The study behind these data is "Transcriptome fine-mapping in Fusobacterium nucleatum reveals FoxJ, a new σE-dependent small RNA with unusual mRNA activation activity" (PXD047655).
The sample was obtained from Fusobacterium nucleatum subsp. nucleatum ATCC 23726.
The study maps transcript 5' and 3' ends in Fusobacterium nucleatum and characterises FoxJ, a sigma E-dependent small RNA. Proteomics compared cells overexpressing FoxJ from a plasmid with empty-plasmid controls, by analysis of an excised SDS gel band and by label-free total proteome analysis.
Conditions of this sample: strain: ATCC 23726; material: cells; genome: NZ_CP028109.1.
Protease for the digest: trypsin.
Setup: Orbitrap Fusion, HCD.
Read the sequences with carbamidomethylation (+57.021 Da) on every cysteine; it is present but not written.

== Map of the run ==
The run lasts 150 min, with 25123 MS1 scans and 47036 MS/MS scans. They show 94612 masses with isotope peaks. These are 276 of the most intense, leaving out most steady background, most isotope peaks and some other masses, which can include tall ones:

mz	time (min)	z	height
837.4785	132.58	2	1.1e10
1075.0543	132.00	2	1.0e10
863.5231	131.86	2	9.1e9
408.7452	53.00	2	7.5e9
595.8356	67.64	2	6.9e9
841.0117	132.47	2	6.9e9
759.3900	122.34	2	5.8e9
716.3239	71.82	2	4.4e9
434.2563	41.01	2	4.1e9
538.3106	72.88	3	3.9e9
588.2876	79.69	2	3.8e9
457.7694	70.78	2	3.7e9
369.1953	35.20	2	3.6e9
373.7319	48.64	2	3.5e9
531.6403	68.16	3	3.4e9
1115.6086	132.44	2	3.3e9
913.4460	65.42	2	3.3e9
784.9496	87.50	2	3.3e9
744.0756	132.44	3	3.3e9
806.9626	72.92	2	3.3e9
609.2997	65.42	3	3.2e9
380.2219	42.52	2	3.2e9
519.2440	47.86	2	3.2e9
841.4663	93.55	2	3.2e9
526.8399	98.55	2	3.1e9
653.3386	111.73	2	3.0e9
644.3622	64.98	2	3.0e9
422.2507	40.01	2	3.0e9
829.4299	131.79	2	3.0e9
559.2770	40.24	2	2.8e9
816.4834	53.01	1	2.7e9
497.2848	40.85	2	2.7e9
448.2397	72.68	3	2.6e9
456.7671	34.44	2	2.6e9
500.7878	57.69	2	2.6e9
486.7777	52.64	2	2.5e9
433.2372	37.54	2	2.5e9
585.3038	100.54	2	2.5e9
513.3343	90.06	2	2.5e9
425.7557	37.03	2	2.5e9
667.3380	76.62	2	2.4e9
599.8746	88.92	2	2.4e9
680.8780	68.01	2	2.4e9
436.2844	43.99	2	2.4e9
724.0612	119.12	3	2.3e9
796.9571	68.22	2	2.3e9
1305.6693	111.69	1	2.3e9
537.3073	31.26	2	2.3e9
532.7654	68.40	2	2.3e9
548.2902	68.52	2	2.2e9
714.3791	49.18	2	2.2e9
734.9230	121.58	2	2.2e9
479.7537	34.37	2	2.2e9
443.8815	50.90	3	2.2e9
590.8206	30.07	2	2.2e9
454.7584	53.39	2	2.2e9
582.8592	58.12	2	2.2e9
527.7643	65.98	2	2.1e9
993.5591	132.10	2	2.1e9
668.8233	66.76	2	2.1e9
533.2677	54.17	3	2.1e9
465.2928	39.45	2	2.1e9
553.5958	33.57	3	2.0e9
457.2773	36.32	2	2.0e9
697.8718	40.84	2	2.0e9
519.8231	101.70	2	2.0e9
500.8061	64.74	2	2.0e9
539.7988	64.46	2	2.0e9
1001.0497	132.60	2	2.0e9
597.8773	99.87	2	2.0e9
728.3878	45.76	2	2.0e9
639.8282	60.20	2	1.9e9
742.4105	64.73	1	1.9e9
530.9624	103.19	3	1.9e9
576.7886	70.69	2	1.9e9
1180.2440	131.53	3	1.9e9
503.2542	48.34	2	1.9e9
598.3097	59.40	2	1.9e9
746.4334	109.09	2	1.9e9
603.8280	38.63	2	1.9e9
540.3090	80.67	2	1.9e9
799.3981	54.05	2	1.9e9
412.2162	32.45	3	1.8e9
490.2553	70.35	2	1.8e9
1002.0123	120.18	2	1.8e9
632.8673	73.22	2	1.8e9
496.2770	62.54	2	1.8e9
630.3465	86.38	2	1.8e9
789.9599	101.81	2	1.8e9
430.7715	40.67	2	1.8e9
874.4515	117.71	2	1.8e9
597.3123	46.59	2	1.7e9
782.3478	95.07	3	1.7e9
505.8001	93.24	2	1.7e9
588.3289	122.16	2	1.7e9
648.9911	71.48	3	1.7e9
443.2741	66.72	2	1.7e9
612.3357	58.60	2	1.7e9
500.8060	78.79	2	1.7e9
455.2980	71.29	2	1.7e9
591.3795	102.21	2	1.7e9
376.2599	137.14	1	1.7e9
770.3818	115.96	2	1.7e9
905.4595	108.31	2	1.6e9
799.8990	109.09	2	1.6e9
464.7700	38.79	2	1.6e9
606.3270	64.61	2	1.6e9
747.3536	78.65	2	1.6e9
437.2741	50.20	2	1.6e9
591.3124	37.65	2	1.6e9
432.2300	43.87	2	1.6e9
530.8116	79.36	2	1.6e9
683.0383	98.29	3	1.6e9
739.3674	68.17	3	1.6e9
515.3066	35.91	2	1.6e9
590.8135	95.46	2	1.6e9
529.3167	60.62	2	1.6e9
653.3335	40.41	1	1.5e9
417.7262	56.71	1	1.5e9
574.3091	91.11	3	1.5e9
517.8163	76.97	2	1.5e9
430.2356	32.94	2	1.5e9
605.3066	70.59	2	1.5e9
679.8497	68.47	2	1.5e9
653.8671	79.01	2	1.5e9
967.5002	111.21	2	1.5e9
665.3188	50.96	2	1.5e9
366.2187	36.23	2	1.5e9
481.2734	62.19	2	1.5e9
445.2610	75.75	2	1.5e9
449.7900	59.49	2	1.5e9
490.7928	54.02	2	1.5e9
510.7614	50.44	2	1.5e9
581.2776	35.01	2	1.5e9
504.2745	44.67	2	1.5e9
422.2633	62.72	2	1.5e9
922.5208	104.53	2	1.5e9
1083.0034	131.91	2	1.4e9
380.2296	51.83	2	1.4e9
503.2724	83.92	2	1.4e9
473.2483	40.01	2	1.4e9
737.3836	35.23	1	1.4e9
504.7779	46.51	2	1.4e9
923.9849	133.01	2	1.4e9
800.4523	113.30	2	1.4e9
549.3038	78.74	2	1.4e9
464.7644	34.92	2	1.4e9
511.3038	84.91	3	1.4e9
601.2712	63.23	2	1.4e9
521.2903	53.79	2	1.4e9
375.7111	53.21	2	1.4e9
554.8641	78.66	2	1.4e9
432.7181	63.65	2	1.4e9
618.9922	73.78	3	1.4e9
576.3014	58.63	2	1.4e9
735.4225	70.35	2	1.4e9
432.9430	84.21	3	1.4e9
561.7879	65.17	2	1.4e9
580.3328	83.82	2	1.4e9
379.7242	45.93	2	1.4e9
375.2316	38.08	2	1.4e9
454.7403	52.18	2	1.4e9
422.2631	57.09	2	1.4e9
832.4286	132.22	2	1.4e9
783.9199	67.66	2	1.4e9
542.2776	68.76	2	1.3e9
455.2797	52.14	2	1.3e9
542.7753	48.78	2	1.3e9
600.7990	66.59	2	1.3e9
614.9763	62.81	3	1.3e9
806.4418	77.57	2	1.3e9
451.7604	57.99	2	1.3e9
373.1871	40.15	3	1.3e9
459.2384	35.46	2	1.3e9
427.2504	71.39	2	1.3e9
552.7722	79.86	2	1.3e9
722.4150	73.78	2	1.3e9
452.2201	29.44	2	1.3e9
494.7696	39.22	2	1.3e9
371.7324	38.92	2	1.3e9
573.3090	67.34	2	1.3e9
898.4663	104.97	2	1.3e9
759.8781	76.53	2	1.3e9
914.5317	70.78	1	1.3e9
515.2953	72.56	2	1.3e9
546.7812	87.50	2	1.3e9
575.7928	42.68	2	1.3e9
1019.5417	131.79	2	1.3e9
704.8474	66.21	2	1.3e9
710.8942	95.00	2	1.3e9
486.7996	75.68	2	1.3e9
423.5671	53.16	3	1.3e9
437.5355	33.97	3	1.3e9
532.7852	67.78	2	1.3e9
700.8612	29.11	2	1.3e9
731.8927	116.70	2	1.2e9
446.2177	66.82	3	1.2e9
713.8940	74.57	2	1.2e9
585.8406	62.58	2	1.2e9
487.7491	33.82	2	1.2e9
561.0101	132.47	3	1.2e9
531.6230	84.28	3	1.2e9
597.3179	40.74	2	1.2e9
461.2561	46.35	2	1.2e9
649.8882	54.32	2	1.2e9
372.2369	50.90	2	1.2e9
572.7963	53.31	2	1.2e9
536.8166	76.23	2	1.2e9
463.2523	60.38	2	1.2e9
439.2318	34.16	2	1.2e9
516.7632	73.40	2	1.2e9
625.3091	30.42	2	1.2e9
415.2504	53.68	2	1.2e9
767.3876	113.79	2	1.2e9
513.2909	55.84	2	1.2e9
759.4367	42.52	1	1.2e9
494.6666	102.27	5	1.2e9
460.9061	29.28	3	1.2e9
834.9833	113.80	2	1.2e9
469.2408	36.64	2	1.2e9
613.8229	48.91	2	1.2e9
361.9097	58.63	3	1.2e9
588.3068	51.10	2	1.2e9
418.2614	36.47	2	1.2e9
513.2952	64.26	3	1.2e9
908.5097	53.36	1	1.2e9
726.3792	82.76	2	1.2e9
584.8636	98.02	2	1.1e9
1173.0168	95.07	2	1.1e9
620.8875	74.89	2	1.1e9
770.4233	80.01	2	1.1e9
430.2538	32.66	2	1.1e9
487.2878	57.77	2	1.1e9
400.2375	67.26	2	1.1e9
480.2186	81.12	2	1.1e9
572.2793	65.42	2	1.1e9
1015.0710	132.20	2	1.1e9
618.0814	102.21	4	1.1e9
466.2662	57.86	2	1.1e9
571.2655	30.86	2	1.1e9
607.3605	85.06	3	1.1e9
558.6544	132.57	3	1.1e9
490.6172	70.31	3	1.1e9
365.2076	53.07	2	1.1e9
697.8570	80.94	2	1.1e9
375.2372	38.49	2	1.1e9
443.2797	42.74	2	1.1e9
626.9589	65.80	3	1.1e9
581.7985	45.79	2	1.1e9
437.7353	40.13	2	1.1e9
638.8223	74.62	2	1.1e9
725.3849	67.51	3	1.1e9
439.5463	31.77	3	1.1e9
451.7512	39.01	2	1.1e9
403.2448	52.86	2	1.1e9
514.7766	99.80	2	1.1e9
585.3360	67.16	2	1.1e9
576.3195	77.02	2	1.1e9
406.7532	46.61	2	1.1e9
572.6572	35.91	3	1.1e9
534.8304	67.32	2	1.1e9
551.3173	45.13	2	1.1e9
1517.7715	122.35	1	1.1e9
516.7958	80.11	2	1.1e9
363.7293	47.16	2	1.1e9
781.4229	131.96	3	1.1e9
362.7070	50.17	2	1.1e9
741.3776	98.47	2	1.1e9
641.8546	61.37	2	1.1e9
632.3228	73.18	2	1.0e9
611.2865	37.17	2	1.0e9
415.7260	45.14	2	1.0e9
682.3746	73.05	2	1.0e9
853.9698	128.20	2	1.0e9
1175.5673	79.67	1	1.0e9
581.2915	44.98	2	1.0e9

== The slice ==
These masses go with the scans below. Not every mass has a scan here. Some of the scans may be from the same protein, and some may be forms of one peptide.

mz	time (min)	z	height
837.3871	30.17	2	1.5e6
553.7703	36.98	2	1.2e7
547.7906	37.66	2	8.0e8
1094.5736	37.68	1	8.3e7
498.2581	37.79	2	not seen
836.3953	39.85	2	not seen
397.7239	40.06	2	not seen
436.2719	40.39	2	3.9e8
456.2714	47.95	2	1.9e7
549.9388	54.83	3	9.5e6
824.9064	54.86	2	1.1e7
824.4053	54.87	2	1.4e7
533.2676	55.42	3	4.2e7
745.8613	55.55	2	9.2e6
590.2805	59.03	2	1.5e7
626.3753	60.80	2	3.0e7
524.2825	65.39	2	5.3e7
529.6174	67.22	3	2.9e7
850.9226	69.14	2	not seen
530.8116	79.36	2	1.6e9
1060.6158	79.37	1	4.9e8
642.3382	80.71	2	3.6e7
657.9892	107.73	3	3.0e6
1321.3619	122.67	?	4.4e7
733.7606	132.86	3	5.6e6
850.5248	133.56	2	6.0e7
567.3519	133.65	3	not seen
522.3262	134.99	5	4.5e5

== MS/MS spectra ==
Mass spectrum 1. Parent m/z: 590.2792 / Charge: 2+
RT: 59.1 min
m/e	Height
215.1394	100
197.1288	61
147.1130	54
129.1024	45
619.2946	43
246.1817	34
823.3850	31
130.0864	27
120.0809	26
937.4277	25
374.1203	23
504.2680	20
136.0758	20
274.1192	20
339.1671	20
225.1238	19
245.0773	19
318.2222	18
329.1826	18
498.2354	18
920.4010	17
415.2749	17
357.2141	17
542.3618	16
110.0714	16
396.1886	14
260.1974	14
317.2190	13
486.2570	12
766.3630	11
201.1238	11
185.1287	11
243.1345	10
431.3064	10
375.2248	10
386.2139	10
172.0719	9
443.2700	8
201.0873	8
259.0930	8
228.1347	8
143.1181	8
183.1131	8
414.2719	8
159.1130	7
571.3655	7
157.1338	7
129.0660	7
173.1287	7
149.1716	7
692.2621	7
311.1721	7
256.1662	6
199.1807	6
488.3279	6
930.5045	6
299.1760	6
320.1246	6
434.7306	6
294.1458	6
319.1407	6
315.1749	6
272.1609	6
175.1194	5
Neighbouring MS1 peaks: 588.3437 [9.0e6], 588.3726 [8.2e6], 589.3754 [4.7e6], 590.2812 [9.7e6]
Peptide call: ELNGFDEEVK
Estimated confidence: 0.99
Protein: Nucleotide-binding protein FN1089 (FN1089, Q8REL1)
Ion assignments: imm(F) 120.0809, y1-H2O 129.1024, y1-NH3 130.0864, y1 147.1130, int(NG) 172.0719, a2 215.1394, b2-H2O 225.1238, int(LN) 228.1347, b2 243.1345, int(DE) 245.0773, y2 246.1817, int(EE) 259.0930, int(NGF) 319.1407, int(GFD) 320.1246, a3 329.1826, b3-H2O 339.1671, y3-H2O 357.2141, int(DEE) 374.1203, y3 375.2248, b4-H2O 396.1886, y4-H2O 486.2570, y4 504.2680, y5 619.2946, y6 766.3630, y7 823.3850, y8-NH3 920.4010, y8 937.4277

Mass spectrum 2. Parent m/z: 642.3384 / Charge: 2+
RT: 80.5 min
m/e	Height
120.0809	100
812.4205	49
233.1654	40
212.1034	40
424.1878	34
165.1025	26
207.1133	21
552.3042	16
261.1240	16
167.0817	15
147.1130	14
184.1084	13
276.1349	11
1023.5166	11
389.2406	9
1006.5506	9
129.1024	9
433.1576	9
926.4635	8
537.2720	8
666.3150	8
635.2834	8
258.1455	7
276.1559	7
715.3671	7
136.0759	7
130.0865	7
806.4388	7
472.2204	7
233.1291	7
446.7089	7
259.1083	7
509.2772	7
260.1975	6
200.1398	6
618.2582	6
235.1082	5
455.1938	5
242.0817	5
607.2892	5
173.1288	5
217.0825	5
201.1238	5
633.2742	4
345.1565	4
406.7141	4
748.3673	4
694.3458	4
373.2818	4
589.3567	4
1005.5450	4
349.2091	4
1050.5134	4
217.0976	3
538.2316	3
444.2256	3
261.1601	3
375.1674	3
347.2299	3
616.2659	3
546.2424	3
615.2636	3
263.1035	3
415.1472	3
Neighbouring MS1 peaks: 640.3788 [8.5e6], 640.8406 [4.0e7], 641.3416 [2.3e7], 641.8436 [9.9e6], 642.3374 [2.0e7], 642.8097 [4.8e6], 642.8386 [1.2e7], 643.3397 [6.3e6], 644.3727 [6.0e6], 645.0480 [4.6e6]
Peptide call: FIPNPYYIEK
Estimated confidence: 0.99
Protein: Nucleotide-binding protein FN1089 (FN1089, Q8REL1)
Ion assignments: imm(F) 120.0809, y1-H2O 129.1024, y1-NH3 130.0865, imm(Y) 136.0759, y1 147.1130, int(PN-CO) 184.1084, int(PN) 212.1034, int(PY-CO) 233.1291, a2 233.1654, y2-H2O 258.1455, int(PY) 261.1240, b2 261.1601, y2 276.1559, int(NPY) 375.1674, y3 389.2406, y6^2+ 406.7141, int(PYY) 424.1878, int(PNPY) 472.2204, int(PYYI) 537.2720, int(NPYY) 538.2316, y4 552.3042, int(PNPYY) 635.2834, int(PYYIE) 666.3150, y5 715.3671, int(PNPYYI) 748.3673, y6 812.4205, y7 926.4635, y8 1023.5166

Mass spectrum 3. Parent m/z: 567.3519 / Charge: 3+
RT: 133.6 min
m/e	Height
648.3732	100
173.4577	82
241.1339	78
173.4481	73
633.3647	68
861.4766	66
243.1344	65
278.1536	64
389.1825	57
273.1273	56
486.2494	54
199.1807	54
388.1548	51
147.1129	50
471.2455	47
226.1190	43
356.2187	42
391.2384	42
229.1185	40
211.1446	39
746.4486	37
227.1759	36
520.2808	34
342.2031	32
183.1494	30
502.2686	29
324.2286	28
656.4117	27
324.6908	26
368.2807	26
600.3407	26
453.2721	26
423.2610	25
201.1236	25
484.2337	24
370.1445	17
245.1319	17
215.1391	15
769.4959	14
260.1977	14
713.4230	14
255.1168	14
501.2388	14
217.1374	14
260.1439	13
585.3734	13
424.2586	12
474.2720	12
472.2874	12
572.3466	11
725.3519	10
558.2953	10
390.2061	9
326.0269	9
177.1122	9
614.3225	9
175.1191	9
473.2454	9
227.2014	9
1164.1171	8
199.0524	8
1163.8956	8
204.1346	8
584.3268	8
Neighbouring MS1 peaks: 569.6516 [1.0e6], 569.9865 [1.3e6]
Peptide call: LLPLLEFLIPQYIK
Estimated confidence: 0.90
Protein: Nucleotide-binding protein FN1089 (FN1089, Q8REL1)
Ion assignments: y1 147.1129, a2 199.1807, b2 227.1759, y2 260.1977, b3 324.2286, y5^2+ 324.6908, y3 423.2610, y5 648.3732

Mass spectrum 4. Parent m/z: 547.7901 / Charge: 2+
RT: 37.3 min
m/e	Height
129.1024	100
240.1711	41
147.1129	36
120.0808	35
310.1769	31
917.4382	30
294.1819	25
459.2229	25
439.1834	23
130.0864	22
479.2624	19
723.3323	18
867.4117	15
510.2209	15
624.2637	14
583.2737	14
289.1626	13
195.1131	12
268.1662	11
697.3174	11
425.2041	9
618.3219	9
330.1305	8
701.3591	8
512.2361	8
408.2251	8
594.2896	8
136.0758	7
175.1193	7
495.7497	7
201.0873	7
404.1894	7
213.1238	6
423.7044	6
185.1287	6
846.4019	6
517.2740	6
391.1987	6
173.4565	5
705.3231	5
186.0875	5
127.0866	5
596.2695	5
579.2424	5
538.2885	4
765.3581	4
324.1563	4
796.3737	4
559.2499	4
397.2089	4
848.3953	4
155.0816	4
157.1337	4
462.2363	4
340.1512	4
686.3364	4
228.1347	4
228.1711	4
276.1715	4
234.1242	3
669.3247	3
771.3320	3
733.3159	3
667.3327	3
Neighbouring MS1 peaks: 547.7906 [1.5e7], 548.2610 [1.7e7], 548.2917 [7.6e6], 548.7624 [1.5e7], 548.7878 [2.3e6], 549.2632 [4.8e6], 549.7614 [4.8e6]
Peptide call: VKAEEIDYK
Estimated confidence: 0.99
Protein: Small ribosomal subunit protein bS18 (rpsR, Q8RIE4)
Ion assignments: y1-H2O 129.1024, y1-NH3 130.0864, imm(Y) 136.0758, y1 147.1129, b2 228.1711, y2 310.1769, y3 425.2041, y4 538.2885, y5 667.3327, y6 796.3737, y7 867.4117
Likely co-fragmented peptide: IAM[Oxidation]M[Oxidation]TLDGGR, 2+, precursor 548.76. Ions: y1 175.1193, b2 185.1287, y3 289.1626, y4 404.1894, y5 517.2740, y6 618.3219, y7 765.3581

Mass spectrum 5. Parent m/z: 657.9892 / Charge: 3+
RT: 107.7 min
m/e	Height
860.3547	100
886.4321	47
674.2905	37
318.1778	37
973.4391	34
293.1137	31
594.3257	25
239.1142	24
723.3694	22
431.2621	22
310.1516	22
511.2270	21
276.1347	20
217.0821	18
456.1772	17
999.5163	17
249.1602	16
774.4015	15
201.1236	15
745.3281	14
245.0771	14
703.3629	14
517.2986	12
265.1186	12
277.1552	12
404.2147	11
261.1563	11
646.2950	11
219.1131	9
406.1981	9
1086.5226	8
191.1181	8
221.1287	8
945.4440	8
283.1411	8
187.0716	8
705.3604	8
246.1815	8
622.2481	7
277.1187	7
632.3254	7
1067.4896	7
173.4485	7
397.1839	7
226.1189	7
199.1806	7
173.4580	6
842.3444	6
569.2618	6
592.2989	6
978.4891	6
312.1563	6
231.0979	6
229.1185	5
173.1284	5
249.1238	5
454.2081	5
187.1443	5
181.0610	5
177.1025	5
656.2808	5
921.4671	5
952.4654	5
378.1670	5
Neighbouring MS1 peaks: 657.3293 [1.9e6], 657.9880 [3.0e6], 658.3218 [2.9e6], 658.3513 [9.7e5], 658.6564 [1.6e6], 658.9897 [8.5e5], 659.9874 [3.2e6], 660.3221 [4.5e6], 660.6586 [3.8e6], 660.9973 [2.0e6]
Peptide call: THASGGYADIIYEYLGNK
Estimated confidence: 0.99
Protein: AlwI restriction endonuclease (HMPREF0397_1779, D5REZ4)
Ion assignments: int(AD) 187.0716, int(DI-CO) 201.1236, int(DI) 229.1185, b2 239.1142, int(IY-CO) 249.1602, y2 261.1563, int(YE-CO) 265.1186, int(IY) 277.1552, int(YE) 293.1137, b3 310.1516, y3 318.1778, b4 397.1839, int(IYE) 406.1981, y4 431.2621, b5 454.2081, int(YEY) 456.1772, b6 511.2270, int(IYEY) 569.2618, y5 594.3257, a7 646.2950, b7-H2O 656.2808, b7 674.2905, y6-H2O 705.3604, y6 723.3694, b8 745.3281, b9-H2O 842.3444, b9 860.3547, y7 886.4321, a10 945.4440, b10 973.4391, y8 999.5163, b11 1086.5226

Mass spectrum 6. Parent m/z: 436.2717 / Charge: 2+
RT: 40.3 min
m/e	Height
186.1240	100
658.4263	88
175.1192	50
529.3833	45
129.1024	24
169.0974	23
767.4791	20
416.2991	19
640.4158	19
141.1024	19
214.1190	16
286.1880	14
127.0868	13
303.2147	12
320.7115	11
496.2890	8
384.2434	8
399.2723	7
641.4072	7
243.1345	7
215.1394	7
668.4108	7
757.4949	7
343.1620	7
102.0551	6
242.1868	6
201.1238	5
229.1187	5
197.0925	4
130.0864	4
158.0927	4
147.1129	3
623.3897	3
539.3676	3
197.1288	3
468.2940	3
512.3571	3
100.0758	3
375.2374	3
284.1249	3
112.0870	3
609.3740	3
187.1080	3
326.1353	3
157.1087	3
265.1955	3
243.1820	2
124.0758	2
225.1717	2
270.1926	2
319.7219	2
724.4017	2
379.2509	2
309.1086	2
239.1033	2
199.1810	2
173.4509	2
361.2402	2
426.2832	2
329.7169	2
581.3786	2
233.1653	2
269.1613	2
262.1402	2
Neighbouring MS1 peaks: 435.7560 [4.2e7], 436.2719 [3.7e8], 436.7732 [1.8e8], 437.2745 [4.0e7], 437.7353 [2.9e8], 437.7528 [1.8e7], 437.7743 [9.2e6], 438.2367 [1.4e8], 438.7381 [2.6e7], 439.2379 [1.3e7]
Peptide call: NVELLKR
Estimated confidence: 0.99
Protein: Small ribosomal subunit protein bS18 (rpsR, Q8RIE4)
Ion assignments: imm(E) 102.0551, imm(R-NH3) 112.0870, y1-H2O 157.1087, y1-NH3 158.0927, y1 175.1192, a2 186.1240, b2-NH3 197.0925, int(VE-CO) 201.1238, b2 214.1190, int(EL-CO) 215.1394, int(VE) 229.1187, int(LK) 242.1868, int(EL) 243.1345, y4^2+ 265.1955, y2-NH3 286.1880, y2 303.2147, y5-H2O^2+ 320.7115, b3-NH3 326.1353, y5^2+ 329.7169, b3 343.1620, y6^2+ 379.2509, y3-NH3 399.2723, y3 416.2991, y4-NH3 512.3571, y4 529.3833, y5-H2O 640.4158, y5 658.4263, y6 757.4949

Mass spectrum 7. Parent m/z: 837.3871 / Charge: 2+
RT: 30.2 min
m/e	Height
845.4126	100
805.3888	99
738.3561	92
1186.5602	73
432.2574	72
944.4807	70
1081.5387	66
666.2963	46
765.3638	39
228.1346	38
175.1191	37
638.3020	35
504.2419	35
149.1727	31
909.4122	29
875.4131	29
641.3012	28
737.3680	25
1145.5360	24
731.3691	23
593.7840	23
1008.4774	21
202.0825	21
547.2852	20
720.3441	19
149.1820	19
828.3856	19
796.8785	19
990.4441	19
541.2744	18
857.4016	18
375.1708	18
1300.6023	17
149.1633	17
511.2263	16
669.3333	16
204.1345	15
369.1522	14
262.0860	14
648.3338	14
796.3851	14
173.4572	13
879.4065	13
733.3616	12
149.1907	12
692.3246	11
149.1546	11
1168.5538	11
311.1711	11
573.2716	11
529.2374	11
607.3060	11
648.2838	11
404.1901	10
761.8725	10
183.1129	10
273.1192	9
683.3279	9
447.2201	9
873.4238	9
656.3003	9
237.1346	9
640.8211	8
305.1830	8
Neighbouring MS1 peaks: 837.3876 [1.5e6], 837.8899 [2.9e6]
Peptide call: ASGAGGQHVNM[Oxidation]TDSAVR
Estimated confidence: 0.99
Protein: Peptide chain release factor 2 (prfB, A0ABN5J3X0)
Ion assignments: y1 175.1191, int(SGAG) 273.1192, y4 432.2574, b7-H2O 511.2263, b7 529.2374, y10-CH4SO^2+ 541.2744, y5 547.2852, y10^2+ 573.2716, a8 638.3020, b8-H2O 648.2838, y6 648.3338, b8 666.2963, y7-CH4SO 731.3691, a9 737.3680, b9 765.3638, prec-CH4SO^2+ 805.3888, prec-H2O^2+ 828.3856, y8-CH4SO 845.4126, b10 879.4065, y8 909.4122, y9-CH4SO 944.4807, y9 1008.4774, y10-CH4SO 1081.5387, y10 1145.5360

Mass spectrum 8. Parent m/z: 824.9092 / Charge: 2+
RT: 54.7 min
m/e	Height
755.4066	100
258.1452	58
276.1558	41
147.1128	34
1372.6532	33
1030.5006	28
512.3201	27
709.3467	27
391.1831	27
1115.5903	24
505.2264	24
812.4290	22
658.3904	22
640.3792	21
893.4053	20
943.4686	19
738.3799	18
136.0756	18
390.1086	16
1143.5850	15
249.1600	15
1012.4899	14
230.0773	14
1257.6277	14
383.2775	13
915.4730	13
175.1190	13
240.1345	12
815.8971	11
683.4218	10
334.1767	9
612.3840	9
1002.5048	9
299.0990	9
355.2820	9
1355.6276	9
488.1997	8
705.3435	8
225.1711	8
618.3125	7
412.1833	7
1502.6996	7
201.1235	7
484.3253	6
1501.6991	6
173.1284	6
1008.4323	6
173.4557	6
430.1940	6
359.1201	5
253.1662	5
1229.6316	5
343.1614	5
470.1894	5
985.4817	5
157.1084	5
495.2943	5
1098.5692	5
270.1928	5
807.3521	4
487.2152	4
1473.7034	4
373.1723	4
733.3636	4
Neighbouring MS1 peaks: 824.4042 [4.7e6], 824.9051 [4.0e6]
Peptide call: RLIEQN[Deamidated]GMSLNDEK at M+1
Estimated confidence: 0.90
Protein: Tyrosine--tRNA ligase (tyrS, Q8RH57)
Ion assignments: y1 147.1128, int(SL-CO) 173.1284, int(SL) 201.1235, int(ND) 230.0773, b2-NH3 253.1662, y2-H2O 258.1452, b2 270.1928, y2 276.1558, int(LND) 343.1614, a3 355.2820, int(NDE) 359.1201, y3-H2O 373.1723, b3 383.2775, y3 391.1831, int(SLND) 430.1940, a4 484.3253, y4-H2O 487.2152, y4-NH3 488.1997, b4-NH3 495.2943, y4 505.2264, b4 512.3201, a5 612.3840, y5 618.3125, b5 640.3792, y6 705.3435, b6-NH3 738.3799, b6 755.4066, b7 812.4290, prec-NH3^2+ 815.8971, y8 893.4053, a8 915.4730, b8 943.4686, a9 1002.5048, y9 1008.4323, b9-H2O 1012.4899, b9 1030.5006, a10 1115.5903, b10 1143.5850, a11 1229.6316, b11 1257.6277, b12-NH3 1355.6276, b12 1372.6532, y13-H2O 1473.7034, b13 1501.6991, b13 isotope 1502.6996

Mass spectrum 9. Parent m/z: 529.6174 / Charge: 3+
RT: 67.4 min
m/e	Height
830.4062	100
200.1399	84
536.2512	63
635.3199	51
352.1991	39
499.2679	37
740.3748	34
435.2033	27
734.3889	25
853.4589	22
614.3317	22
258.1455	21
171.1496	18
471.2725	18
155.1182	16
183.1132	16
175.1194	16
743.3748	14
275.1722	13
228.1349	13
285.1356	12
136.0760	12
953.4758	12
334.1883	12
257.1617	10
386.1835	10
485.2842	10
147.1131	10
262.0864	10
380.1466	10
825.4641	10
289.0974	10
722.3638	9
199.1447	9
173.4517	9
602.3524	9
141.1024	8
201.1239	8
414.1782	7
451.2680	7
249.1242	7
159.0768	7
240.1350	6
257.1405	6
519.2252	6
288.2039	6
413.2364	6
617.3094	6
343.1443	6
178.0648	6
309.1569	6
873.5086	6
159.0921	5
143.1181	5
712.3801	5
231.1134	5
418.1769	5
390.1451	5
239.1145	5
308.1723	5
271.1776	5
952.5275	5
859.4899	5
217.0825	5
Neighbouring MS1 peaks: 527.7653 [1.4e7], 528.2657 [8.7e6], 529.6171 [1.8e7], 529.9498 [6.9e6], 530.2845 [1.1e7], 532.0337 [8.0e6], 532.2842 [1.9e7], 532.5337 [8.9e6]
Peptide call: ITHFPSGIVVTCQK
Estimated confidence: 0.99
Protein: Peptide chain release factor 2 (prfB, A0ABN5J3X0)
Ion assignments: y1 147.1131, y2-H2O 257.1617, y2-NH3 258.1455, y2 275.1722, y5-H2O^2+ 309.1569, b3-H2O 334.1883, b3 352.1991, int(THF) 386.1835, int(TCQ) 390.1451, y3-NH3 418.1769, y3 435.2033, a4 471.2725, b4 499.2679, y4-NH3 519.2252, y4 536.2512, y5-H2O 617.3094, y5 635.3199, a7 712.3801, b7-H2O 722.3638, y6 734.3889, b7 740.3748, a8 825.4641, b8 853.4589, b9 952.5275

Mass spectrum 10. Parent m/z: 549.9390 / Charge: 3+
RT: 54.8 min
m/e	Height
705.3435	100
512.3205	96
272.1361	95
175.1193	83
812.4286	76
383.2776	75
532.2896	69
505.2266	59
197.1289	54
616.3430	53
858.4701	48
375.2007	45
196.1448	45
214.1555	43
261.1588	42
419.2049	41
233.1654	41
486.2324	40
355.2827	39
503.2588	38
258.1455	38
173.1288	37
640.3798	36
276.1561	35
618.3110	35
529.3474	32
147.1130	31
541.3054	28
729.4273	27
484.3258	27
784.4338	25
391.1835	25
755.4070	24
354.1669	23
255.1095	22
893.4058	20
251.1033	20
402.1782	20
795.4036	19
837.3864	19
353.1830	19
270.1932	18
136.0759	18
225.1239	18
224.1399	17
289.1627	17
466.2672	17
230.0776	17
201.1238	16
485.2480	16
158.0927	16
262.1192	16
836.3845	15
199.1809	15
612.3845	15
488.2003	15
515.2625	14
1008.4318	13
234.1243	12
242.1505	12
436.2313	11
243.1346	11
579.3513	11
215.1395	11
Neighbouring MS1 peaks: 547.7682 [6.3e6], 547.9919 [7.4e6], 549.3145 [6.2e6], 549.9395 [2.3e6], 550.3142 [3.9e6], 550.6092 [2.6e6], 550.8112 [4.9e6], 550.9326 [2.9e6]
Peptide call: RLIEQN[Deamidated]GMSLNDEK
Estimated confidence: 0.99
Protein: Tyrosine--tRNA ligase (tyrS, Q8RH57)
Ion assignments: y1 147.1130, y2-H2O 258.1455, b2 270.1932, y2 276.1561, a3 355.2827, b3 383.2776, y3 391.1835, a4 484.3258, y4-NH3 488.2003, y4 505.2266, b4 512.3205, a5 612.3845, y5 618.3110, b5 640.3798, y6 705.3435, b6 755.4070, a7 784.4338, b7-NH3 795.4036, b7 812.4286, y7 836.3845, y8 893.4058, y9 1008.4318

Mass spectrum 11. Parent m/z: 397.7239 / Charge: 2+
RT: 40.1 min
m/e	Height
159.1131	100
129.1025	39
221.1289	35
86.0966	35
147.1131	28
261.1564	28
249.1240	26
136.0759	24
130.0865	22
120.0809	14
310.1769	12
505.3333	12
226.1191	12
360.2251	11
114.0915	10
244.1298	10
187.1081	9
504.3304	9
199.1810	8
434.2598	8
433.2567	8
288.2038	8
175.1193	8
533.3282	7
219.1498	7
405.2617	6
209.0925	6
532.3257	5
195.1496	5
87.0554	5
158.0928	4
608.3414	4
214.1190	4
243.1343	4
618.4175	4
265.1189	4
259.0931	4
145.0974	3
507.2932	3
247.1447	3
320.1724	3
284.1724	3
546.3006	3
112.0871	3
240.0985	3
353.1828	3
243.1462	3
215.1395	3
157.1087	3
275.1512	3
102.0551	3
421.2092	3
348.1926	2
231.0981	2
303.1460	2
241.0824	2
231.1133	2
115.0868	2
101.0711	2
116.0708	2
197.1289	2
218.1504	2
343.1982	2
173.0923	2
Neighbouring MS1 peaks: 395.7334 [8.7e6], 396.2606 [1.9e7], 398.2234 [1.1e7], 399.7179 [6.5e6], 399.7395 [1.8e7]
Peptide call: SVTFVNK
Estimated confidence: 0.90
Protein: Nucleotide-binding protein FN1089 (FN1089, Q8REL1)
Ion assignments: imm(N) 87.0554, imm(F) 120.0809, y1-H2O 129.1025, y1-NH3 130.0865, y1 147.1131, a2 159.1131, b2 187.1081, y2-H2O 243.1462, y2-NH3 244.1298, y2 261.1564, y3-NH3 343.1982, int(VTF) 348.1926, y3 360.2251, y4 507.2932, y5 608.3414

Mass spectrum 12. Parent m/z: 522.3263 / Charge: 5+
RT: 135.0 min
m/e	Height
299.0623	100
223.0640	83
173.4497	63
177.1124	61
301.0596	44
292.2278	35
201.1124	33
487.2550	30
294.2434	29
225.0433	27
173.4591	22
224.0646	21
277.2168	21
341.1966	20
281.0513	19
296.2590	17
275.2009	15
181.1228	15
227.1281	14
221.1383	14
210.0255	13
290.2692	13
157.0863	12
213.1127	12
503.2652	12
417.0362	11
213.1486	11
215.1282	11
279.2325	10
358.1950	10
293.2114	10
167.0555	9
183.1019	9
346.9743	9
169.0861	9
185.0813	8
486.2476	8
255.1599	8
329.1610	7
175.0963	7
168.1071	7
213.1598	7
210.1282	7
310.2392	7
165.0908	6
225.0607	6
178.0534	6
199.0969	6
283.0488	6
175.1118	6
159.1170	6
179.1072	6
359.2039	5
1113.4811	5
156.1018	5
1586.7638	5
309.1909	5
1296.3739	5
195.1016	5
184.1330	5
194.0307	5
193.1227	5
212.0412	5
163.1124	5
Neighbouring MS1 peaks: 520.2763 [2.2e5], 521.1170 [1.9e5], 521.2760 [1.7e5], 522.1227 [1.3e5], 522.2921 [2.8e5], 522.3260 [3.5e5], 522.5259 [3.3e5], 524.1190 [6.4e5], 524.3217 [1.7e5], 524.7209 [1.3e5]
Peptide call: no confident match

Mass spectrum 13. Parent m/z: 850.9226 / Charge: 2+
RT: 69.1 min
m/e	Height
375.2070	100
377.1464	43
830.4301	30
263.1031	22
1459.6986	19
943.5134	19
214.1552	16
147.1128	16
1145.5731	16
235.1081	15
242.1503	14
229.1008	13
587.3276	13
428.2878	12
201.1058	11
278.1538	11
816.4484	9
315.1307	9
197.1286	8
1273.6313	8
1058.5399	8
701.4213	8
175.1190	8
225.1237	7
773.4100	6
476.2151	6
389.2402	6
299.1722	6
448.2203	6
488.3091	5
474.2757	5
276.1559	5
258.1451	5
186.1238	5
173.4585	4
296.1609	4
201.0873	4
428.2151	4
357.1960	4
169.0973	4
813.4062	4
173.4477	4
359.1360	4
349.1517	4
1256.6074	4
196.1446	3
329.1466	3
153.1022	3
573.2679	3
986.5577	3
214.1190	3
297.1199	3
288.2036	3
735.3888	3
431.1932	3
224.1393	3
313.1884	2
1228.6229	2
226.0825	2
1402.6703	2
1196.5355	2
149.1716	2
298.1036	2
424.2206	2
Peptide call: IQGEQSDIGWGNQIR
Estimated confidence: 0.99
Protein: Peptide chain release factor 2 (prfB, A0ABN5J3X0)
Ion assignments: y1 175.1190, a2 214.1552, b2-H2O 224.1393, b2-NH3 225.1237, b2 242.1503, y2 288.2036, int(QGE-H2O) 297.1199, b3 299.1722, int(QGE) 315.1307, int(IGW) 357.1960, b4 428.2151, y5 587.3276, y6 773.4100, y7-NH3 813.4062, y7 830.4301, y8 943.5134, y9 1058.5399, y10 1145.5731, y11-NH3 1256.6074, y11 1273.6313, y12 1402.6703, y13 1459.6986

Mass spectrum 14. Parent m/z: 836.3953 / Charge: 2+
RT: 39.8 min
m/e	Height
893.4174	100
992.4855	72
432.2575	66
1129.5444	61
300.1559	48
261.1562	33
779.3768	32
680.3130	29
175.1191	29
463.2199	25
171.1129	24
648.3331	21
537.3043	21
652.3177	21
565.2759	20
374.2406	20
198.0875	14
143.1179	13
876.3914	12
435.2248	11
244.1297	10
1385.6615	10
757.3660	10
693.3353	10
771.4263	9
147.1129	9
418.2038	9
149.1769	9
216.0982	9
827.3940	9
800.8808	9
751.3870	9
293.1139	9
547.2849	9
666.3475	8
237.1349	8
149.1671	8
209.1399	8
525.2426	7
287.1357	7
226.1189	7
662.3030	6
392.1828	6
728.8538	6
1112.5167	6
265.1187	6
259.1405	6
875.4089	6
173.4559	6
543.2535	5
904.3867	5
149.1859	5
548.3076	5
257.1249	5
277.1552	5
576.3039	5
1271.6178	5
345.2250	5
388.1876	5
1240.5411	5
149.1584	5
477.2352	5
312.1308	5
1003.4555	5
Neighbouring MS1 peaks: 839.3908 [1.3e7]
Peptide call: no confident match

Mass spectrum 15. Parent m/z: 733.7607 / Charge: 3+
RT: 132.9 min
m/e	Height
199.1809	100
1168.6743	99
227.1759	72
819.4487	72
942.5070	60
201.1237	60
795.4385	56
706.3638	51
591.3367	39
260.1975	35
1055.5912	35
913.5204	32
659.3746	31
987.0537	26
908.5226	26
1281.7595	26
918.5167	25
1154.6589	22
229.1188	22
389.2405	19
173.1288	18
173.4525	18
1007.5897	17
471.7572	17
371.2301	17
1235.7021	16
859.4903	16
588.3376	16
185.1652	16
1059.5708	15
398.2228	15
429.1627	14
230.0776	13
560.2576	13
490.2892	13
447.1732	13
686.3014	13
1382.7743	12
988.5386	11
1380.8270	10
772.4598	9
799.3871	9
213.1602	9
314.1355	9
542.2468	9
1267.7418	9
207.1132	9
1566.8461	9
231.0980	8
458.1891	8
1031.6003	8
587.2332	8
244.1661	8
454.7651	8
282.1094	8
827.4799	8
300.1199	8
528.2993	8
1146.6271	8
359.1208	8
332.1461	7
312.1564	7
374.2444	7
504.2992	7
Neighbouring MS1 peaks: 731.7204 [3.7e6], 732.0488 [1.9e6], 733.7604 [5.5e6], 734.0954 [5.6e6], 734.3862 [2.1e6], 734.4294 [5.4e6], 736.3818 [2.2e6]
Peptide call: ILFPIREIADLVIDTTEIK
Estimated confidence: 0.99
Protein: Nucleotide-binding protein FN1089 (FN1089, Q8REL1)
Ion assignments: int(LV-CO) 185.1652, a2 199.1809, int(DL-CO) 201.1237, int(LV) 213.1602, b2 227.1759, int(DL) 229.1188, int(TE) 231.0980, y2 260.1975, int(TTE-H2O) 314.1355, int(TTE) 332.1461, y3-H2O 371.2301, b3 374.2444, y3 389.2405, int(DTTE) 447.1732, y4 490.2892, y5 591.3367, y6 706.3638, y7 819.4487, y16^2+ 913.5204, y8 918.5167, y17^2+ 987.0537, y9 1031.6003, y10 1146.6271, b10 1168.6743, b11 1281.7595, b12 1380.8270

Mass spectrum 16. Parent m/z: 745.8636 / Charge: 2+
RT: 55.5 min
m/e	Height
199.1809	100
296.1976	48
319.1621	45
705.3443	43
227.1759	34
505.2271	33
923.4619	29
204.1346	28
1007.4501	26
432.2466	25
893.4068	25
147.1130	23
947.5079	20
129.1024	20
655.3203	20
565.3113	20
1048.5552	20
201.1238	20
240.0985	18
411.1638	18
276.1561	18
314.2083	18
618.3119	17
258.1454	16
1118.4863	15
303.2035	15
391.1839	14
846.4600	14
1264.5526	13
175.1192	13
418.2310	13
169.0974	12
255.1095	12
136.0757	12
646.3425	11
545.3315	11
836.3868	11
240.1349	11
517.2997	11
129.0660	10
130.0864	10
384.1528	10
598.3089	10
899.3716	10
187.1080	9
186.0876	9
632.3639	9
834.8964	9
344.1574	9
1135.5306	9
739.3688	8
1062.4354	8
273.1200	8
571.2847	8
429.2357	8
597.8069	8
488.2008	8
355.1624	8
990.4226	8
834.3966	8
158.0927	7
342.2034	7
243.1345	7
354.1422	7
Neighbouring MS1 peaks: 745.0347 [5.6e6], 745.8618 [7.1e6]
Relative to scan 10, this peptide measures about 157.08 Da lighter. Shared peaks include scan 10's y1, y2, y3, y4, y5, y6, y7 and y8.
Peptide call: LIEQNGMSLNDEK
Estimated confidence: 0.99
Protein: Tyrosine--tRNA ligase (tyrS, Q8RH57)
Ion assignments: y1-H2O 129.1024, y1-NH3 130.0864, y1 147.1130, a2 199.1809, b2 227.1759, y2-H2O 258.1454, y2 276.1561, y3 391.1839, y4-NH3 488.2008, y4 505.2271, y5 618.3119, y6 705.3443, y7 836.3868, y8 893.4068, y9-NH3 990.4226, y9 1007.4501, y10-NH3 1118.4863, y11 1264.5526

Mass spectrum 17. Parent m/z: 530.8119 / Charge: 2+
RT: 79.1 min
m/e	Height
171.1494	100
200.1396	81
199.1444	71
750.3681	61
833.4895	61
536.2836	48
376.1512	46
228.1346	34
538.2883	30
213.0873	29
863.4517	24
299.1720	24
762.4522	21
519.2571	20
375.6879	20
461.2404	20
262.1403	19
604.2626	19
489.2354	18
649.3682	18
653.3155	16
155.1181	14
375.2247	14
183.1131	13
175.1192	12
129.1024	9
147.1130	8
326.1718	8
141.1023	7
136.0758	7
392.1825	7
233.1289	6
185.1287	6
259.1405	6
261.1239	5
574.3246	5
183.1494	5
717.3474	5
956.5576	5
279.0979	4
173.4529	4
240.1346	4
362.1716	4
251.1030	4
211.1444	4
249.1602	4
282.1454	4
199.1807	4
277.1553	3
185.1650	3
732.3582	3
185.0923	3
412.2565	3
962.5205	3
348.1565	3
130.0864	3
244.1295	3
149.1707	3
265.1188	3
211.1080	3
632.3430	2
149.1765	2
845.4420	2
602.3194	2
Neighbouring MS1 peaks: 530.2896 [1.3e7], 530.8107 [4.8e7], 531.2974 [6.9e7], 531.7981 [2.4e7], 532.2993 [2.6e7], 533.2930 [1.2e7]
Peptide call: NIALIPYTR
Estimated confidence: 0.99
Protein: Small ribosomal subunit protein bS18 (rpsR, Q8RIE4)
Ion assignments: imm(Y) 136.0758, y1 175.1192, a2 200.1396, b2-NH3 211.1080, b2 228.1346, y2-NH3 259.1405, b3-NH3 282.1454, b3 299.1720, int(PYT) 362.1716, b4 412.2565, y4-NH3 519.2571, y4 536.2836, y5-NH3 632.3430, y5 649.3682, y6 762.4522, y7 833.4895
Likely co-fragmented peptide: VVLPDYLDK, 2+, precursor 531.30. Ions: y1 147.1130, b2 199.1444, y2 262.1403, y3 375.2247, y4 538.2883, y5 653.3155, y6 750.3681, y7 863.4517, y8 962.5205

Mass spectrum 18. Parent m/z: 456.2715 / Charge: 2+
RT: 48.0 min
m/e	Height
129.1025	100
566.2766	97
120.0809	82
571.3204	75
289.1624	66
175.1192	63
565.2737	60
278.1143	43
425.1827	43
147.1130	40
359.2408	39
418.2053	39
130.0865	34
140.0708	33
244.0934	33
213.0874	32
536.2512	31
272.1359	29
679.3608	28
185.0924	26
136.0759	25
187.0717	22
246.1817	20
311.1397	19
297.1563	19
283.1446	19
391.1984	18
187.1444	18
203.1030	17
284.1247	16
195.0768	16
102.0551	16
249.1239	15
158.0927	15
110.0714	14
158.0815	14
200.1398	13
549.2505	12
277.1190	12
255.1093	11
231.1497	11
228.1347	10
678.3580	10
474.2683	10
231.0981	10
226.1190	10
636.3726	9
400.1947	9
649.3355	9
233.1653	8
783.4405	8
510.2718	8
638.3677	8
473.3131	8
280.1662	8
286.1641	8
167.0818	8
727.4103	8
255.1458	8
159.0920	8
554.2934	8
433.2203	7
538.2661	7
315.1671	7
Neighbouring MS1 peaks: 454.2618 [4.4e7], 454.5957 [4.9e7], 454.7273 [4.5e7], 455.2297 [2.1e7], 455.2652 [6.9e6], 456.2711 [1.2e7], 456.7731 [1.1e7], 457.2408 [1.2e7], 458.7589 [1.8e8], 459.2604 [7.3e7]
Peptide call: KFYNIVK
Estimated confidence: 0.99
Protein: Tyrosine--tRNA ligase (tyrS, Q8RH57)
Ion assignments: imm(F) 120.0809, y1-H2O 129.1025, y1-NH3 130.0865, imm(Y) 136.0759, y1 147.1130, y2 246.1817, y4 473.3131, b4-NH3 536.2512, y5 636.3726, b5-NH3 649.3355, y6 783.4405

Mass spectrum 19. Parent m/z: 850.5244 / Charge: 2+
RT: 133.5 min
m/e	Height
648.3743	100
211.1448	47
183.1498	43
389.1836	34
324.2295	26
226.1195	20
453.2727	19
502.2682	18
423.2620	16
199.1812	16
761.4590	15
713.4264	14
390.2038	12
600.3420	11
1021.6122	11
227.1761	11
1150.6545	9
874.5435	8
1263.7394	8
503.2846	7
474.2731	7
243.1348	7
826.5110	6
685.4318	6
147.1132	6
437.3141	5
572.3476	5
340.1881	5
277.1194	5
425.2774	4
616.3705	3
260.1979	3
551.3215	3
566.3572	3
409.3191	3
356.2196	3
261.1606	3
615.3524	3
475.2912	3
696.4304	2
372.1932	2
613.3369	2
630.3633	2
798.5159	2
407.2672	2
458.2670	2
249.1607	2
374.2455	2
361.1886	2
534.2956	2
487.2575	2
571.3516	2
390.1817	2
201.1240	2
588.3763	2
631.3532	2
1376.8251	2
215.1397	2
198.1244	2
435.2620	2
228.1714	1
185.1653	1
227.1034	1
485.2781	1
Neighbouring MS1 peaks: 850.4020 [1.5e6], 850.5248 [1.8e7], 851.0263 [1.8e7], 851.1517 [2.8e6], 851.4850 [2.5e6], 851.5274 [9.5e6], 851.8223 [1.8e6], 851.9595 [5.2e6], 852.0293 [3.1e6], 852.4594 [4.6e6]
Same neutral mass as scan 3, at another charge and at about the same time. Recurring here: that scan's b2, b3, y1, y2, y3 and y5.
Peptide call: LLPLLEFLIPQYIK
Estimated confidence: 0.99
Protein: Nucleotide-binding protein FN1089 (FN1089, Q8REL1)
Ion assignments: y1 147.1132, int(LP-CO) 183.1498, int(PQ-CO) 198.1244, a2 199.1812, int(LP) 211.1448, int(LE-CO) 215.1397, int(PQ) 226.1195, b2 227.1761, int(LE) 243.1348, y2 260.1979, int(FL) 261.1606, int(EF) 277.1194, b3 324.2295, int(LLE) 356.2196, int(LEF-H2O) 372.1932, int(FLI) 374.2455, int(PQY) 389.1836, int(LEF) 390.2038, a4 409.3191, y3 423.2620, b4 437.3141, int(PLLE) 453.2727, int(IPQY) 502.2682, int(LLEF) 503.2846, y4-NH3 534.2956, y4 551.3215, int(PLLEF) 600.3420, y5-NH3 631.3532, y5 648.3743, int(PLLEFL) 713.4264, y6 761.4590, a7 798.5159, b7 826.5110, y7 874.5435, y8 1021.6122, y9 1150.6545, y10 1263.7394, y11 1376.8251

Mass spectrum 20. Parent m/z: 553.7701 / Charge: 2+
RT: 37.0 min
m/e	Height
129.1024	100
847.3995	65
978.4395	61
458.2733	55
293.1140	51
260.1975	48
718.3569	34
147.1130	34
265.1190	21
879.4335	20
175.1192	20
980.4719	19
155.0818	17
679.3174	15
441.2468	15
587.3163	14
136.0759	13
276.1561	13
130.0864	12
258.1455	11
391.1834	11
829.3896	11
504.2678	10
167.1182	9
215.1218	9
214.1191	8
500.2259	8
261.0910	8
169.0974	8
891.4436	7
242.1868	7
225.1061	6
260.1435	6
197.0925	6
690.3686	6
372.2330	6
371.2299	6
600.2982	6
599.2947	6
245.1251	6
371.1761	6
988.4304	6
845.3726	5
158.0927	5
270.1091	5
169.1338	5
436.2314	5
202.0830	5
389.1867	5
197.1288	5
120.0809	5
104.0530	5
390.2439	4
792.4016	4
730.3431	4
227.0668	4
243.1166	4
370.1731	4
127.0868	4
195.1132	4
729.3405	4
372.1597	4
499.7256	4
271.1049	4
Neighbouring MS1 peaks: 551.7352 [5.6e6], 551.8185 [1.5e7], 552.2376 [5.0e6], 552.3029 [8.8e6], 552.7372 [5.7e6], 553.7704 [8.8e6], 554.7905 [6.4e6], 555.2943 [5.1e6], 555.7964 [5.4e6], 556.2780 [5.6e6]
Peptide call: KMEMEPVSR
Estimated confidence: 0.99
Protein: AlwI restriction endonuclease (HMPREF0397_1779, D5REZ4)
Ion assignments: imm(M) 104.0530, y1-NH3 158.0927, y1 175.1192, b2-NH3 243.1166, y2-NH3 245.1251, b2 260.1435, b3-H2O 371.1761, b3-NH3 372.1597, b3 389.1867, y4-NH3 441.2468, y4 458.2733, y5 587.3163, y6 718.3569, y7-H2O 829.3896, y7 847.3995, y8 978.4395

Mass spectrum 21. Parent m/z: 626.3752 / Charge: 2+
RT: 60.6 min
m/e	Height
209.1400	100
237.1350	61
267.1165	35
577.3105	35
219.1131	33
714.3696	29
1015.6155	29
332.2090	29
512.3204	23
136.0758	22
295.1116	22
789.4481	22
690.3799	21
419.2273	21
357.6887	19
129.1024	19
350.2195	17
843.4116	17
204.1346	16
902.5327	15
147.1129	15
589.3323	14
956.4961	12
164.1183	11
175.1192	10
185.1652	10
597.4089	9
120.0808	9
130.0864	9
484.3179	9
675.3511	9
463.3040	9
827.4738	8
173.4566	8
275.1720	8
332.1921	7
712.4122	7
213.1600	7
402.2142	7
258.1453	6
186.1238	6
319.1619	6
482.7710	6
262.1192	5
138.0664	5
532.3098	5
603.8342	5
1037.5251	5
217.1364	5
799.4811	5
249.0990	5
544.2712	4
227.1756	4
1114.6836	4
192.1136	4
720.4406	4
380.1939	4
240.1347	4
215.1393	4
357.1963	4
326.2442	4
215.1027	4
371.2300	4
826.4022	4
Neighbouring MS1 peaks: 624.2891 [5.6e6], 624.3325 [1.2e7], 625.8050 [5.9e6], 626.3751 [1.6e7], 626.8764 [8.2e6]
Peptide call: HVIIVTGLSGAGK
Estimated confidence: 0.99
Protein: a variant or close relative of Nucleotide-binding protein FN1089 (FN1089, Q8REL1)
Ion assignments: y1-H2O 129.1024, y1-NH3 130.0864, y1 147.1129, int(VI-CO) 185.1652, y2-H2O 186.1238, y2 204.1346, a2 209.1400, int(VI) 213.1600, int(II) 227.1756, b2 237.1350, y3-NH3 258.1453, y3 275.1720, int(VII) 326.2442, y4 332.1921, b3 350.2195, int(IVTG) 371.2300, y5 419.2273, b4 463.3040, y6 532.3098, y7 589.3323, y8 690.3799, b7 720.4406, y9 789.4481, y10 902.5327, y11 1015.6155, y12 1114.6836
Likely co-fragmented peptide: YMLEHGTPFR, 2+, precursor 625.81. Ions: y1 175.1192, b2 295.1116, y5 577.3105, y6 714.3696, y7 843.4116, y8 956.4961

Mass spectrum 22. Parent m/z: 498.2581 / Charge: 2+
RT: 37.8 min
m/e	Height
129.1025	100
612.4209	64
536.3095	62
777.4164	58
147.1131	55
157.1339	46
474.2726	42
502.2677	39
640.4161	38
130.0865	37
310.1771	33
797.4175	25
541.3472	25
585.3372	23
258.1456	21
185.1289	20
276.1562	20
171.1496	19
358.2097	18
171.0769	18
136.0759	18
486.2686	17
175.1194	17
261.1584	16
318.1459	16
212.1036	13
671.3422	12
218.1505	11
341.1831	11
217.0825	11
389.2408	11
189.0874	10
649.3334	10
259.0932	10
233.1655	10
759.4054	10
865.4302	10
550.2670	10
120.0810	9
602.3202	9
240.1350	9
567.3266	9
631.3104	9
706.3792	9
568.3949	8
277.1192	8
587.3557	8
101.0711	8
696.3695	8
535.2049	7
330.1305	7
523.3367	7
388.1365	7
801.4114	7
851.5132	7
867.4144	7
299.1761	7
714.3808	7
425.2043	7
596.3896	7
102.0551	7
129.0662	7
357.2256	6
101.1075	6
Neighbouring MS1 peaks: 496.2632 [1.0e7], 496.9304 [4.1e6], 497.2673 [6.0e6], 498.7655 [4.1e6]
Compared with scan 4, the neutral mass is about 99.06 Da lighter. The peaks in common include that scan's y1, y2, y3 and y7.
Peptide call: KAEEIDYK
Estimated confidence: 0.55
Competing matches: TM[Oxidation]TEKLEK, 0.05
Protein: Small ribosomal subunit protein bS18 (rpsR, Q8RIE4), if the peptide is right
Ion assignments under the best match: a1 101.1075, imm(E) 102.0551, y1-H2O 129.1025, y1-NH3 130.0865, imm(Y) 136.0759, y1 147.1131, y2 310.1771, y3 425.2043, y7 867.4144

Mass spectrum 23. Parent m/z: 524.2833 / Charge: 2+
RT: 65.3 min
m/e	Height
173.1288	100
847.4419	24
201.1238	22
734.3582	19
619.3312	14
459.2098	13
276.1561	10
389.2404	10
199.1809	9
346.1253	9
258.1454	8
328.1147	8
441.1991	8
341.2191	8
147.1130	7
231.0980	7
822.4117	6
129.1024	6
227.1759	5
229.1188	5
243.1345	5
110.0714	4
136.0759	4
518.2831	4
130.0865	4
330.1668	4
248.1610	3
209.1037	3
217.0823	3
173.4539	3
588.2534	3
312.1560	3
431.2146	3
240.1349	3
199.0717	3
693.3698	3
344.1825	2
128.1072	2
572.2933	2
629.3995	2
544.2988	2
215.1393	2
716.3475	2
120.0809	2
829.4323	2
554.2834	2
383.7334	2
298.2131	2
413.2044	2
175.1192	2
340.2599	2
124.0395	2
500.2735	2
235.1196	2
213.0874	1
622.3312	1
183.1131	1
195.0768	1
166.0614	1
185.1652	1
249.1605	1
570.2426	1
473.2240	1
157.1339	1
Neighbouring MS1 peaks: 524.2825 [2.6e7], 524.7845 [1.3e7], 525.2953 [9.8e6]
Peptide call: SLLDTEIEK
Estimated confidence: 0.99
Protein: Nucleotide-binding protein FN1089 (FN1089, Q8REL1)
Ion assignments: y1-H2O 129.1024, y1-NH3 130.0865, y1 147.1130, a2 173.1288, b2-H2O 183.1131, int(DT-H2O) 199.0717, int(LL-CO) 199.1809, b2 201.1238, int(TE-H2O) 213.0874, int(EI-CO) 215.1393, int(DT) 217.0823, int(LL) 227.1759, int(LD) 229.1188, int(TE) 231.0980, int(EI) 243.1345, y2-H2O 258.1454, y2 276.1561, int(LDT-H2O) 312.1560, int(DTE-H2O) 328.1147, int(LDT) 330.1668, int(TEI) 344.1825, int(DTE) 346.1253, y3 389.2404, int(LDTE) 459.2098, int(TEIE) 473.2240, y4-H2O 500.2735, y4 518.2831, y5 619.3312, y6-H2O 716.3475, y6 734.3582, y7-H2O 829.4323, y7 847.4419

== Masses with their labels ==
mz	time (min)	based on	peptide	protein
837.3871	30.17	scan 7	ASGAGGQHVNM[Oxidation]TDSAVR	prfB
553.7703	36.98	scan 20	KMEMEPVSR	AlwI restriction endonuclease (D5REZ4)
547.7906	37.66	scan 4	VKAEEIDYK	rpsR
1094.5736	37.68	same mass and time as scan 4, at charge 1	VKAEEIDYK	rpsR
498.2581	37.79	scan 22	KAEEIDYK (uncertain)	rpsR, if the peptide is right
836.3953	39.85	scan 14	unknown	-
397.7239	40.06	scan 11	SVTFVNK	FN1089
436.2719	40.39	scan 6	NVELLKR	rpsR
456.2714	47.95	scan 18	KFYNIVK	tyrS
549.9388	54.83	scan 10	RLIEQN[Deamidated]GMSLNDEK	tyrS
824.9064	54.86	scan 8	RLIEQN[Deamidated]GMSLNDEK at M+1	tyrS
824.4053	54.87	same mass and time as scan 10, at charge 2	RLIEQN[Deamidated]GMSLNDEK	tyrS
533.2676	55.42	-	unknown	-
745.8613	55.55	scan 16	LIEQNGMSLNDEK	tyrS
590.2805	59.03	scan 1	ELNGFDEEVK	FN1089
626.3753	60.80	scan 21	HVIIVTGLSGAGK	a variant or close relative of FN1089
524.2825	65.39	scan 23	SLLDTEIEK	FN1089
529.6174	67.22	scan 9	ITHFPSGIVVTCQK	prfB
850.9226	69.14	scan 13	IQGEQSDIGWGNQIR	prfB
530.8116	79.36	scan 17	NIALIPYTR	rpsR
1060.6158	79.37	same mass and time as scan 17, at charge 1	NIALIPYTR	rpsR
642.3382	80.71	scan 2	FIPNPYYIEK	FN1089
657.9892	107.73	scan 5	THASGGYADIIYEYLGNK	AlwI restriction endonuclease (D5REZ4)
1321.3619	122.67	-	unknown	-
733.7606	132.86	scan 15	ILFPIREIADLVIDTTEIK	FN1089
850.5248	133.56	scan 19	LLPLLEFLIPQYIK	FN1089
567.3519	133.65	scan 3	LLPLLEFLIPQYIK	FN1089
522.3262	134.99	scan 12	unknown	-

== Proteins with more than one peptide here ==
- Scans 1, 2, 3, 11, 15, 19, 21 and 23: 7 peptides of Nucleotide-binding protein FN1089 (FN1089, Q8REL1) or of its close relatives.
- Scans 4, 6 and 17: 3 peptides of Small ribosomal subunit protein bS18 (rpsR, Q8RIE4). These scans cover residues 13-28 and 61-69 of its 72 residues. Scan 22 may belong here too.
- Scans 5 and 20: 2 peptides of AlwI restriction endonuclease (HMPREF0397_1779, D5REZ4). These scans cover residues 507-524 and 545-553 of its 657 residues.
- Scans 7, 9 and 13: 3 peptides of Peptide chain release factor 2 (prfB, A0ABN5J3X0). These scans cover residues 228-258 and 292-306 of its 350 residues.
- Scans 8, 10, 16 and 18: 3 peptides of Tyrosine--tRNA ligase (tyrS, Q8RH57). These scans cover residues 364-377 and 399-405 of its 406 residues.